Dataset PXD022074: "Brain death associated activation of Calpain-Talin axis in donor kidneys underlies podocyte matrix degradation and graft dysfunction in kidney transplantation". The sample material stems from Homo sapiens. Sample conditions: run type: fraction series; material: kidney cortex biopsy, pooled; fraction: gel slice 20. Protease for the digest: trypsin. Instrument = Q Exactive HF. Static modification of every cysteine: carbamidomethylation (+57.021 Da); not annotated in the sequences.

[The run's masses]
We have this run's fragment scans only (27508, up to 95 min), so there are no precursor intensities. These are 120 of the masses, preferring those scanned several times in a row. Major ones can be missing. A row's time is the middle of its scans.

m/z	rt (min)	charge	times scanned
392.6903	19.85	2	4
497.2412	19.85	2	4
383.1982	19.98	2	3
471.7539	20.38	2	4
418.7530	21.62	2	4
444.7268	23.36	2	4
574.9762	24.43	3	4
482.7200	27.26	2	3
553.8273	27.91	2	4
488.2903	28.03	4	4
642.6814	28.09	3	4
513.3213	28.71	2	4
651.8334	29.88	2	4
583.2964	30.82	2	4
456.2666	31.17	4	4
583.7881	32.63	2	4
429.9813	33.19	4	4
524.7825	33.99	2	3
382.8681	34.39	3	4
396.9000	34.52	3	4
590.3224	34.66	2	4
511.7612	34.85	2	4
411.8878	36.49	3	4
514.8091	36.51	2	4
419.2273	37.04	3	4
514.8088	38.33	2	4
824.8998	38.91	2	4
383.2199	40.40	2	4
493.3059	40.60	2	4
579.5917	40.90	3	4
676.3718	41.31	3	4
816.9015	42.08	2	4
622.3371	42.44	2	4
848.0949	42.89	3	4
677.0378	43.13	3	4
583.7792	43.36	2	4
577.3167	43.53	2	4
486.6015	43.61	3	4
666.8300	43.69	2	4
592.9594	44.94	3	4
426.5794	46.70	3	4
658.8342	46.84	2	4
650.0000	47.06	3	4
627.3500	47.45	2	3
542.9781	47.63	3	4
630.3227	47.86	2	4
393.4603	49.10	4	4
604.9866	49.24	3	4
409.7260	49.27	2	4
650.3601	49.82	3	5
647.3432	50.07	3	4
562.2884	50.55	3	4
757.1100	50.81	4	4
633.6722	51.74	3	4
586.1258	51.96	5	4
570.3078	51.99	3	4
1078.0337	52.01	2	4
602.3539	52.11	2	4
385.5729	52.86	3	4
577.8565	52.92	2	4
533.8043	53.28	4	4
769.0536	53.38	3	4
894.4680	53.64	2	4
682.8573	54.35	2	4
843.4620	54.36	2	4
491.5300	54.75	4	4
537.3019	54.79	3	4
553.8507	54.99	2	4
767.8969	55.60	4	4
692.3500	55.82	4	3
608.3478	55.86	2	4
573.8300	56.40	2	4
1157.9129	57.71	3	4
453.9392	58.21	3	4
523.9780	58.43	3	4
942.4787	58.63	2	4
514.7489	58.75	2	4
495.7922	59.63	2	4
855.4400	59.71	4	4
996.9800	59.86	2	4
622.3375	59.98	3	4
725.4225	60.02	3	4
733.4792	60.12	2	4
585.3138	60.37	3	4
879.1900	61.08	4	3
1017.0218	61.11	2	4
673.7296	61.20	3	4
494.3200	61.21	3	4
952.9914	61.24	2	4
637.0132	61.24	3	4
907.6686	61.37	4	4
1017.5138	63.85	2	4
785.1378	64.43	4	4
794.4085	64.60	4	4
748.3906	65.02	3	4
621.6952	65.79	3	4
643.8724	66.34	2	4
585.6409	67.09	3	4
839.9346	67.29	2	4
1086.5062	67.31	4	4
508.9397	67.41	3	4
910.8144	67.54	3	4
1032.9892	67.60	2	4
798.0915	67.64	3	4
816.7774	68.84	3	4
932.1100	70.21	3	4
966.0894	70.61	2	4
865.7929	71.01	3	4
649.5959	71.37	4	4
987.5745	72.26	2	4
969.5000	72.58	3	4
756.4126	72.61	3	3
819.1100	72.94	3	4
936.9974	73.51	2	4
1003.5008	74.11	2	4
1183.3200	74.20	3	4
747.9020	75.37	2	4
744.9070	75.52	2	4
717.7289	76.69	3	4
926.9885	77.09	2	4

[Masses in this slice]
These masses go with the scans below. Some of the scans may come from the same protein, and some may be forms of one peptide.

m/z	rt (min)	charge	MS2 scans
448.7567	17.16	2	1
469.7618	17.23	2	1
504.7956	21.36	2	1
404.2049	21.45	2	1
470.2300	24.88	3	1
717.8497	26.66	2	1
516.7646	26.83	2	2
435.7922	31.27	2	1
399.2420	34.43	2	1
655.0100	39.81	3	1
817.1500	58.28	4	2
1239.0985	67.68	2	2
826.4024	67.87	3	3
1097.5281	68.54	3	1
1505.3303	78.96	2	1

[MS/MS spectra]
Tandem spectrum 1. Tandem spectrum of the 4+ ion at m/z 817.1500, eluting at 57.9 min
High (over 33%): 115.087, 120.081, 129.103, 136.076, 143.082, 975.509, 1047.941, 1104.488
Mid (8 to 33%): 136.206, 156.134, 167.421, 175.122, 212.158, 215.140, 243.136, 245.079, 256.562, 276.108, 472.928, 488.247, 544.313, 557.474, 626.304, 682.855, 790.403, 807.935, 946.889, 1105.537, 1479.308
Best candidate: AAEDYGVIKTDM(ox)FQTVDLFEGKDMAAVQR picked at isotope +1
Reliability: good, 90%
Assignments:
| m/z | ion |
|---|---|
| 143.082 | b2 |
| 120.081 | imm(F) |
| 975.509 | y9 |
| 136.076 | imm(Y) |
| 115.087 | a2 |
| 790.403 | y7 |
| 544.313 | y5 |
| 682.855 | y12++ |
| 245.079 | internal ED |
| 175.122 | y1 |
| 626.304 | y11++ |
| 488.247 | y9++ |

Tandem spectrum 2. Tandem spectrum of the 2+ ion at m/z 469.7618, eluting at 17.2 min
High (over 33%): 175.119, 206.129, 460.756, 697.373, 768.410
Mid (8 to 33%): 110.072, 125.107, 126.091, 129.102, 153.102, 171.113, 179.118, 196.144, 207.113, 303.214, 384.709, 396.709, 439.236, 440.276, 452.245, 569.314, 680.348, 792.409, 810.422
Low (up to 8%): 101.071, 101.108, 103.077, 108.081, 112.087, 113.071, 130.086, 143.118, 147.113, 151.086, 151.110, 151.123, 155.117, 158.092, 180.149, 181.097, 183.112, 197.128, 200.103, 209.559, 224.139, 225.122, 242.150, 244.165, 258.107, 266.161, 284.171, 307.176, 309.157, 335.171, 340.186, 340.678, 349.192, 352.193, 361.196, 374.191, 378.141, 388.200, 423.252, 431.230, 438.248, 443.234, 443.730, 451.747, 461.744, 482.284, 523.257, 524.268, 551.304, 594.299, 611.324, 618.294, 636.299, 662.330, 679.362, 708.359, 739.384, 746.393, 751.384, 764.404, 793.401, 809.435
Best candidate: (ac)-KAQEHKR
Reliability: good, 90%
Assignments:
| m/z | ion |
|---|---|
| 460.756 | p-H2O++ |
| 697.373 | y5 |
| 768.410 | y6 |
| 175.119 | y1 |
| 569.314 | y4 |
| 384.709 | y6++ |
| 440.276 | y3 |
| 680.348 | y5-NH3 |
| 110.072 | imm(H) |
| 303.214 | y2 |
| 171.113 | b1 |
| 266.161 | internal HK |
| 340.678 | y5-NH3++ |
| 679.362 | y5-H2O |
| 224.139 | b2-H2O |
| 551.304 | y4-H2O |
| 746.393 | b6-H2O |
| 200.103 | internal AQ |
| 143.118 | a1 |
| 751.384 | y6-NH3 |
| 618.294 | b5-H2O |
| 340.186 | y5-H2O++ |
| 112.087 | imm(R-NH3) |
| 764.404 | b6 |
| 349.192 | y5++ |
| 158.092 | y1-NH3 |
| 101.071 | imm(Q) |
| 242.150 | b2 |
| 374.191 | b6-NH3++ |
| 101.108 | imm(K) |
| 225.122 | b2-NH3 |
| 258.107 | internal QE |

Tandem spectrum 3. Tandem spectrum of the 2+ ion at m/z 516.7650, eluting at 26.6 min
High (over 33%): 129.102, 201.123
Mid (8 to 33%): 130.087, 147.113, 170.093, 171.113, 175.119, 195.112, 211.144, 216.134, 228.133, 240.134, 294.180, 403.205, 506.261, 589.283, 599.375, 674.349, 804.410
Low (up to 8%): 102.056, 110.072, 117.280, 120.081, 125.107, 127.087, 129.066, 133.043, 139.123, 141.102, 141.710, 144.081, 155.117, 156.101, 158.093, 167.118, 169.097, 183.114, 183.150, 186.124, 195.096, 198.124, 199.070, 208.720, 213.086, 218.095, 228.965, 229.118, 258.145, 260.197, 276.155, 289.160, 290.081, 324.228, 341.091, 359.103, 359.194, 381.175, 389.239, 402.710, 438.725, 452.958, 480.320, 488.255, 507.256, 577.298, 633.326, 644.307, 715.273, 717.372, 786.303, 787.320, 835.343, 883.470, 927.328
Best candidate: DISKWNNR
Reliability: firm, 99%
Assignments:
| m/z | ion |
|---|---|
| 201.123 | a2 |
| 589.283 | y4 |
| 804.410 | y6 |
| 175.119 | y1 |
| 403.205 | y3 |
| 717.372 | y5 |
| 229.118 | b2 |
| 402.710 | y6++ |
| 359.194 | y5++ |
| 158.093 | y1-NH3 |
| 289.160 | y2 |

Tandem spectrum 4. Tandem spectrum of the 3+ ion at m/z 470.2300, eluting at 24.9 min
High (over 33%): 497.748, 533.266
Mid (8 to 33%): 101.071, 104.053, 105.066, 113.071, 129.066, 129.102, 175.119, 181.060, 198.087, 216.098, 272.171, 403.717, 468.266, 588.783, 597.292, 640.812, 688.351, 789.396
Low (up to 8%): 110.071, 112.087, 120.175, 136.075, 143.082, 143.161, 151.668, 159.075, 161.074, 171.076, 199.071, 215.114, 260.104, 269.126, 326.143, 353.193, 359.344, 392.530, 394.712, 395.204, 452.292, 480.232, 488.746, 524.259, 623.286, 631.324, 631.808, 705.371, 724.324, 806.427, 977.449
Best candidate: GASQAGMTGYGRPR
Reliability: firm, 99%
Assignments:
| m/z | ion |
|---|---|
| 533.266 | y10++ |
| 497.748 | y9++ |
| 588.783 | y11-NH3++ |
| 101.071 | a2 |
| 216.098 | b3 |
| 640.812 | y12++ |
| 129.066 | b2 |
| 403.717 | y7++ |
| 272.171 | y2 |
| 198.087 | b3-H2O |
| 175.119 | y1 |
| 789.396 | y7-NH3 |
| 104.053 | imm(M) |
| 688.351 | y6-NH3 |
| 597.292 | y11++ |
| 468.266 | y4-NH3 |
| 524.259 | y10-H2O++ |
| 136.075 | imm(Y) |
| 806.427 | y7 |
| 353.193 | y6++ |
| 326.143 | b4-H2O |
| 631.808 | y12-H2O++ |
| 488.746 | y9-H2O++ |
| 112.087 | imm(R-NH3) |
| 394.712 | y7-H2O++ |
| 395.204 | y7-NH3++ |
| 159.075 | internal AS |

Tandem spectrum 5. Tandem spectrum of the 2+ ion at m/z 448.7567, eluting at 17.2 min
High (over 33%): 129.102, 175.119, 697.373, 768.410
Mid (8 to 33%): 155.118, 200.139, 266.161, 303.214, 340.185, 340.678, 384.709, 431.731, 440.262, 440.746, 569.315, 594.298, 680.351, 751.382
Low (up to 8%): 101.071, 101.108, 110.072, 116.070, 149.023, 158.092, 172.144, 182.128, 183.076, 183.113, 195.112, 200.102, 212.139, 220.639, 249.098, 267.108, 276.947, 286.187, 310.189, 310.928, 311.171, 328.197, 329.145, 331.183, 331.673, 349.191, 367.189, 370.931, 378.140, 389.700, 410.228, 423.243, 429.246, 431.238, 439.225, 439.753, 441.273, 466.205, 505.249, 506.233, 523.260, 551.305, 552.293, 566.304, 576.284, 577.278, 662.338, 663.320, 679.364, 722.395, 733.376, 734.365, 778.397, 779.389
Compared with scan 2, the neutral mass is about 42.01 Da lighter. The peaks in common include that scan's y1, y2, y4, y5, y5++, y6 and y6++. Moved by the same mass: that scan's b2 to 200.139, b6 to 722.395.
Best candidate: KAQEHKR
Reliability: firm, 99%
Assignments:
| m/z | ion |
|---|---|
| 768.410 | y6 |
| 697.373 | y5 |
| 175.119 | y1 |
| 569.315 | y4 |
| 384.709 | y6++ |
| 340.678 | y5-NH3++ |
| 303.214 | y2 |
| 594.298 | b5 |
| 340.185 | y5-H2O++ |
| 751.382 | y6-NH3 |
| 680.351 | y5-NH3 |
| 266.161 | internal HK |
| 200.139 | b2 |
| 722.395 | b6 |
| 101.108 | a1 |
| 439.753 | p-H2O++ |
| 183.113 | b2-NH3 |
| 182.128 | b2-H2O |
| 110.072 | imm(H) |
| 349.191 | y5++ |
| 310.189 | b3-H2O |
| 679.364 | y5-H2O |
| 311.171 | b3-NH3 |
| 551.305 | y4-H2O |
| 466.205 | internal AQEH |
| 566.304 | a5 |
| 286.187 | y2-NH3 |
| 200.102 | internal AQ |
| 423.243 | y3-NH3 |
| 158.092 | y1-NH3 |
| 552.293 | y4-NH3 |
| 328.197 | b3 |
| 267.108 | internal EH |
| 523.260 | internal QEHK |
| 439.225 | b4-H2O |
| 101.071 | imm(Q) |
| 249.098 | internal EH-H2O |
| 329.145 | internal AQE |
| 577.278 | b5-NH3 |
| 576.284 | b5-H2O |
| 172.144 | a2 |

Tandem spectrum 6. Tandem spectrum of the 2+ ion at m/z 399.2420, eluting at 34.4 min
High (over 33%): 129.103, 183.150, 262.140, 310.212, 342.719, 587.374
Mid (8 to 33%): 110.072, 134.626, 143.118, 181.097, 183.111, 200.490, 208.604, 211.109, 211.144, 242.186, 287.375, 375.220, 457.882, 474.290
Best candidate: (pyro)-QVIVIDK
Reliability: firm, 99%
Assignments:
| m/z | ion |
|---|---|
| 129.103 | y1-H2O |
| 262.140 | y2 |
| 587.374 | y5 |
| 183.111 | a2 |
| 211.109 | b2 |
| 375.220 | y3 |
| 474.290 | y4 |

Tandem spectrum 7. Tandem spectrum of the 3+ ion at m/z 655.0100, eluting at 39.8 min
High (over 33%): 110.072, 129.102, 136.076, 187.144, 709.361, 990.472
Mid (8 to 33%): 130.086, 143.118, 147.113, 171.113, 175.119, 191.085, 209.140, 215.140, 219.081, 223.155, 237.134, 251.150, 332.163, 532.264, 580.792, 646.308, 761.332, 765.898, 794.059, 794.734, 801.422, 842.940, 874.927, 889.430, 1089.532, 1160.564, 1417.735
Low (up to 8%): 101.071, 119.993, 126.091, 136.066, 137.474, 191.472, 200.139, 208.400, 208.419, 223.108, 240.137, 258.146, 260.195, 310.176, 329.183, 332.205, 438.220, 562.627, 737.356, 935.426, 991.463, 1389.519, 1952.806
Best candidate: TLM(ox)ALGSLAVTKNDGHYR
Reliability: firm, 99%
Assignments:
| m/z | ion |
|---|---|
| 187.144 | a2 |
| 110.072 | imm(H) |
| 709.361 | y13++ |
| 136.076 | imm(Y) |
| 990.472 | y8 |
| 532.264 | y4 |
| 801.422 | y15++ |
| 765.898 | y14++ |
| 1160.564 | y10 |
| 842.940 | y16-CH4SO++ |
| 761.332 | y6 |
| 889.430 | y7 |
| 1089.532 | y9 |
| 143.118 | internal LG-CO |
| 191.085 | internal M(ox)A-CO |
| 215.140 | b2 |
| 175.119 | y1 |
| 874.927 | y16++ |
| 219.081 | internal M(ox)A |
| 332.163 | internal LM(ox)A |
| 1417.735 | y13 |
| 580.792 | y10++ |
| 171.113 | internal LG |
| 329.183 | internal ALGS |
| 258.146 | internal LGS |

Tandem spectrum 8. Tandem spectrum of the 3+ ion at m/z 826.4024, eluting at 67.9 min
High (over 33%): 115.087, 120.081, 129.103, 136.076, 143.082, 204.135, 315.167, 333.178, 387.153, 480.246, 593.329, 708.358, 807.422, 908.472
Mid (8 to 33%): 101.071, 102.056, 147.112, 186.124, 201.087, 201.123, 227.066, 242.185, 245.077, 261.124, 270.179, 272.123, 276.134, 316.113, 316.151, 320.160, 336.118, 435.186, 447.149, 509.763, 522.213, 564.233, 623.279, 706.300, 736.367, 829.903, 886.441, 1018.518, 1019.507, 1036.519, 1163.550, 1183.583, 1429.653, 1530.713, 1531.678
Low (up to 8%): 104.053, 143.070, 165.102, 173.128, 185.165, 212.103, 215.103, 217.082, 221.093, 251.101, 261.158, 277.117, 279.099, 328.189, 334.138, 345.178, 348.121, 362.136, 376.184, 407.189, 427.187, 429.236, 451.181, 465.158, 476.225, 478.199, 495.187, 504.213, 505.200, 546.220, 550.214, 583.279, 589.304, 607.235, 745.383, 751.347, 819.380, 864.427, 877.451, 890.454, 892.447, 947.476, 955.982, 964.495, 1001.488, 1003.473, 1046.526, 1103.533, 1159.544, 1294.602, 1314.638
Best candidate: AAEDYGVIKTDMFQTVDLFEGK
Reliability: firm, 99%
Assignments:
| m/z | ion |
|---|---|
| 143.082 | b2 |
| 129.103 | y1-H2O |
| 120.081 | imm(F) |
| 115.087 | a2 |
| 204.135 | y2 |
| 908.472 | y8 |
| 708.358 | y6 |
| 480.246 | y4 |
| 807.422 | y7 |
| 593.329 | y5 |
| 333.178 | y3 |
| 315.167 | y3-H2O |
| 136.076 | imm(Y) |
| 387.153 | b4 |
| 245.077 | internal ED |
| 316.113 | internal AED |
| 1019.507 | y9-NH3 |
| 102.056 | imm(E) |
| 706.300 | b7 |
| 336.118 | internal DYG |
| 242.185 | internal IK |
| 320.160 | internal YGV |
| 272.123 | b3 |
| 1036.519 | y9 |
| 227.066 | internal ED-H2O |
| 201.087 | internal AE |
| 1183.583 | y10 |
| 829.903 | y14++ |
| 276.134 | internal FQ |
| 1163.550 | b11 |
| 101.071 | imm(Q) |
| 186.124 | y2-H2O |
| 1429.653 | y12 |
| 509.763 | y9-H2O++ |
| 435.186 | internal DYGV |
| 201.123 | internal TV |
| 1018.518 | y9-H2O |
| 1530.713 | y13 |
| 147.112 | y1 |
| 886.441 | y15++ |
| 270.179 | internal GVI |
| 316.151 | y3-NH3 |
| 550.214 | b5 |
| 173.128 | internal TV-CO |
| 1294.602 | b12 |
| 104.053 | imm(M) |
| 217.082 | internal TD |
| 964.495 | y17++ |
| 1314.638 | y11 |
| 348.121 | internal TDM |
| 890.454 | y8-H2O |
| 955.982 | y17-NH3++ |
| 279.099 | internal DY |
| 334.138 | internal FEG |
| 251.101 | internal DY-CO |
| 261.158 | internal LF |
| 376.184 | internal DLF |
| 277.117 | internal FE |
| 465.158 | internal EDYG |
| 221.093 | internal YG |
| 345.178 | internal KTD |
| 495.187 | internal TDMF |
| 877.451 | y15-H2O++ |
| 1103.533 | y19++ |
| 607.235 | b6 |
| 947.476 | b9 |
| 215.103 | internal VD |
| 1159.544 | y20-NH3++ |
| 429.236 | internal TVDL |
| 819.380 | b8 |
| 328.189 | internal VDL |

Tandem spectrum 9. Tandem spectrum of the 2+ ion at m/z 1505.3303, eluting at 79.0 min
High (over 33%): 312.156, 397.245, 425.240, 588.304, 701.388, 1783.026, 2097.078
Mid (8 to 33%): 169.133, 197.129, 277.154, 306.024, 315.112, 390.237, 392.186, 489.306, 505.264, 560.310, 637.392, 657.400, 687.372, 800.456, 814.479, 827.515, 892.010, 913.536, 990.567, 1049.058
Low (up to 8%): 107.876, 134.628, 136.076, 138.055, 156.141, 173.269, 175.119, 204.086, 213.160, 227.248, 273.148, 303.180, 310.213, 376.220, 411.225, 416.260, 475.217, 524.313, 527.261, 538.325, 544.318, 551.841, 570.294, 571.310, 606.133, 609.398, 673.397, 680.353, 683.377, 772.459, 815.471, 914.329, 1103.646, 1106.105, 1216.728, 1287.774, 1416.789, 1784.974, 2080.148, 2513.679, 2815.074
Best candidate: IVPVDIYIPGCPPTAEALLYGILQLQR
Reliability: firm, 99%
Assignments:
| m/z | ion |
|---|---|
| 312.156 | internal PVD |
| 701.388 | internal PVDIYI |
| 588.304 | internal PVDIY |
| 425.240 | internal PVDI |
| 2097.078 | y19 |
| 1783.026 | y16 |
| 800.456 | b7 |
| 892.010 | y16++ |
| 390.237 | internal IYI |
| 827.515 | y7 |
| 1049.058 | y19++ |
| 505.264 | internal DIYI |
| 315.112 | internal PGC |
| 913.536 | b8 |
| 657.400 | y5 |
| 637.392 | b6 |
| 990.567 | y8 |
| 310.213 | b3 |
| 544.318 | y4 |
| 175.119 | y1 |
| 411.225 | internal VPVD |
| 1103.646 | y9 |
| 1287.774 | y11 |
| 303.180 | y2 |
| 1216.728 | y10 |
| 416.260 | y3 |
| 524.313 | b5 |
| 772.459 | a7 |
| 136.076 | imm(Y) |
| 213.160 | b2 |
| 609.398 | a6 |

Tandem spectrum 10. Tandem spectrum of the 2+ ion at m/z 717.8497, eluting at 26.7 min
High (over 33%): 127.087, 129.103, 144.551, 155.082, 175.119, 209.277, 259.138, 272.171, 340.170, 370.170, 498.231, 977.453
Best candidate: (+26)-GASQAGMTGYGRPR
Reliability: tentative, 40%
Assignments:
| m/z | ion |
|---|---|
| 155.082 | b2 |
| 272.171 | y2 |
| 175.119 | y1 |
| 370.170 | b4 |
| 498.231 | b6 |
| 977.453 | y9-NH3 |
| 127.087 | a2 |

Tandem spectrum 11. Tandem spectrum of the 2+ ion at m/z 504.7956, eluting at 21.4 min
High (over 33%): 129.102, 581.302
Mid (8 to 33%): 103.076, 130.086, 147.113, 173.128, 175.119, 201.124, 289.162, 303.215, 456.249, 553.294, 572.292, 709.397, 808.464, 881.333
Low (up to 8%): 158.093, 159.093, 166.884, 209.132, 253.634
Best candidate: VTVKYDRK
Reliability: firm, 99%
Assignments:
| m/z | ion |
|---|---|
| 129.102 | y1-H2O |
| 581.302 | y4 |
| 709.397 | y5 |
| 808.464 | y6 |
| 303.215 | y2 |
| 130.086 | y1-NH3 |
| 173.128 | a2 |
| 201.124 | b2 |
| 147.113 | y1 |

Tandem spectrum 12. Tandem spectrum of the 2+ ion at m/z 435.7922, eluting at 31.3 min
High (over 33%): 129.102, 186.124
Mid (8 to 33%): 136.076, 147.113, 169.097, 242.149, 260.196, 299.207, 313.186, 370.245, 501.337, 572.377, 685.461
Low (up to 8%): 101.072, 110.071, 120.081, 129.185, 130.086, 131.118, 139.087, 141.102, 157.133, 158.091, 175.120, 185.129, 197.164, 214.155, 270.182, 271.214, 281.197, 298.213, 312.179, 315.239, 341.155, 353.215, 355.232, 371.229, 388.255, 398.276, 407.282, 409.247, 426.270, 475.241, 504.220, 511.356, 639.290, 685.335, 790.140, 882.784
Best candidate: GKIALQLK
Reliability: firm, 99%
Assignments:
| m/z | ion |
|---|---|
| 129.102 | y1-H2O |
| 186.124 | b2 |
| 685.461 | y6 |
| 572.377 | y5 |
| 260.196 | y2 |
| 313.186 | internal ALQ |
| 501.337 | y4 |
| 242.149 | internal LQ |
| 299.207 | b3 |
| 370.245 | b4 |
| 169.097 | b2-NH3 |
| 147.113 | y1 |
| 426.270 | internal IALQ |
| 185.129 | internal IA |
| 281.197 | b3-H2O |
| 130.086 | y1-NH3 |
| 371.229 | y3-NH3 |
| 388.255 | y3 |
| 101.072 | imm(Q) |
| 157.133 | internal IA-CO |
| 298.213 | internal IAL |
| 355.232 | internal LQL |
| 214.155 | internal LQ-CO |
| 353.215 | b4-NH3 |
| 407.282 | y7++ |
| 271.214 | a3 |

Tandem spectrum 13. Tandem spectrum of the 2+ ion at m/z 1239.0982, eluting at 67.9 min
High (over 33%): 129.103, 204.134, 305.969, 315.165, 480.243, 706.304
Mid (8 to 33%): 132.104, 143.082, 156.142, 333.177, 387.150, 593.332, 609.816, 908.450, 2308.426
Same neutral mass as scan 8, in a different charge state and at about the same time. The peaks in common include that scan's b2, b4, b7, y2, y3, y4 and y5.
Best candidate: AAEDYGVIKTDMFQTVDLFEGK
Reliability: good, 90%
Assignments:
| m/z | ion |
|---|---|
| 204.134 | y2 |
| 315.165 | y3-H2O |
| 480.243 | y4 |
| 129.103 | y1-H2O |
| 706.304 | b7 |
| 333.177 | y3 |
| 593.332 | y5 |
| 387.150 | b4 |
| 143.082 | b2 |

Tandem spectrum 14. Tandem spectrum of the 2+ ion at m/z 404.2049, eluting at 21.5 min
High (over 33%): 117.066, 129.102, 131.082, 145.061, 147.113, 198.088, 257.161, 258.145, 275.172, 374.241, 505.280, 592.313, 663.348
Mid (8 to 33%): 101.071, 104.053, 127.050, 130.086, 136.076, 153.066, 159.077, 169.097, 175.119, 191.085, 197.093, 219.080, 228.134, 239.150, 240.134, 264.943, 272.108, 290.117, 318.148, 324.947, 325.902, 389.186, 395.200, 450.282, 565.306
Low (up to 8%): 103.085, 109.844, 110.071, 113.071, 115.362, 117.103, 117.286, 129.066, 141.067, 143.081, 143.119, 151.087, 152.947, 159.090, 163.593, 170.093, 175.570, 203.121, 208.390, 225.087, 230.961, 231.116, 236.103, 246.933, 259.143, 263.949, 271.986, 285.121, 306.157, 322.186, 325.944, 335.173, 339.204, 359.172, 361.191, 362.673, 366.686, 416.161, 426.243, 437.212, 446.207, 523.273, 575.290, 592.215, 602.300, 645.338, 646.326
Best candidate: GSASMVQK
Reliability: firm, 99%
Assignments:
| m/z | ion |
|---|---|
| 592.313 | y5 |
| 117.066 | a2 |
| 145.061 | b2 |
| 258.145 | y2-NH3 |
| 129.102 | y1-H2O |
| 198.088 | b3-H2O |
| 275.172 | y2 |
| 147.113 | y1 |
| 663.348 | y6 |
| 505.280 | y4 |
| 374.241 | y3 |
| 131.082 | internal SA-CO |
| 257.161 | y2-H2O |
| 272.108 | internal ASM-H2O |
| 159.077 | internal SA |
| 219.080 | internal SM |
| 228.134 | internal VQ |
| 130.086 | y1-NH3 |
| 104.053 | imm(M) |
| 290.117 | internal ASM |
| 127.050 | b2-H2O |
| 389.186 | internal ASMV |
| 318.148 | internal SMV |
| 191.085 | internal SM-CO |
| 395.200 | p-H2O++ |
| 101.071 | imm(Q) |
| 359.172 | internal MVQ |
| 416.161 | b5-H2O |
| 231.116 | internal MV |
| 575.290 | y5-NH3 |
| 141.067 | internal SA-H2O |
| 646.326 | y6-NH3 |
| 446.207 | internal SMVQ |
| 203.121 | internal MV-CO |
| 366.686 | y7-H2O++ |
| 285.121 | b4-H2O |
| 645.338 | y6-H2O |

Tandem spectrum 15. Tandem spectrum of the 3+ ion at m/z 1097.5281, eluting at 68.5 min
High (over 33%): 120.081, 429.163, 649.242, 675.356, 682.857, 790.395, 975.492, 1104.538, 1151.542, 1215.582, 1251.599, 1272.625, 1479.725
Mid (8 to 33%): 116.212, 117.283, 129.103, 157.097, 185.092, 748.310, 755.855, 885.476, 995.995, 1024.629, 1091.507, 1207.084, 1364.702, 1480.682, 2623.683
Best candidate: (ac)-AAEDYGVIKTDMFQTVDLFEGKDMAAVQR
Reliability: speculative, 35%
Assignments:
| m/z | ion |
|---|---|
| 975.492 | y9 |
| 429.163 | b4 |
| 1251.599 | y11 |
| 1215.582 | y21++ |
| 790.395 | y7 |
| 1104.538 | y10 |
| 649.242 | b6 |
| 1479.725 | y13 |
| 675.356 | y6 |
| 1151.542 | y20++ |
| 120.081 | imm(F) |
| 682.857 | y12++ |
| 1364.702 | y12 |
| 748.310 | b7 |
| 1207.084 | y21-NH3++ |
| 185.092 | b2 |
| 1091.507 | p-H2O+++ |
| 157.097 | a2 |

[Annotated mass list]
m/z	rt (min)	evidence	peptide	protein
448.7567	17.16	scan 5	KAQEHKR	TAGLN
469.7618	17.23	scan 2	(ac)-KAQEHKR	TAGLN
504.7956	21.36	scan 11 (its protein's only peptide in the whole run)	VTVKYDRK	PPP1R14B (or a close relative) (rests on one peptide)
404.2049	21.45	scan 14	GSASMVQK	CZIB
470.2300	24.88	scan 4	GASQAGMTGYGRPR	TAGLN
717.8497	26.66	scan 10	(+26)-GASQAGMTGYGRPR (only a guess)	TAGLN, if the peptide is right
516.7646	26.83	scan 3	DISKWNNR	ARL6IP5
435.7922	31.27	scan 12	GKIALQLK	CZIB
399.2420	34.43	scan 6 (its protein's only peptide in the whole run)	(pyro)-QVIVIDK	GRIP1 (rests on one peptide)
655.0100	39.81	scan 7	TLM(ox)ALGSLAVTKNDGHYR	TAGLN
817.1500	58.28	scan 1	AAEDYGVIKTDM(ox)FQTVDLFEGKDMAAVQR picked at isotope +1	TAGLN
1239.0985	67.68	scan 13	AAEDYGVIKTDMFQTVDLFEGK	TAGLN
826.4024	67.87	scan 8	AAEDYGVIKTDMFQTVDLFEGK	TAGLN
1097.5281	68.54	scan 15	(ac)-AAEDYGVIKTDMFQTVDLFEGKDMAAVQR (only a guess)	TAGLN, if the peptide is right
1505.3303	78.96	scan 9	IVPVDIYIPGCPPTAEALLYGILQLQR	NDUFS7

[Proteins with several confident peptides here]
- Scans 1, 2, 4, 5, 7, 8 and 13: 5 peptides of Transgelin (TAGLN, Q01995). These scans cover residues 100-146, 155-161 and 184-197 of its 201 residues. Scans 10 and 15 may belong here too.
- Scans 12 and 14: 2 peptides of CXXC motif containing zinc binding protein (CZIB, Q9NWV4). These scans cover residues 2-9 and 59-66 of its 160 residues.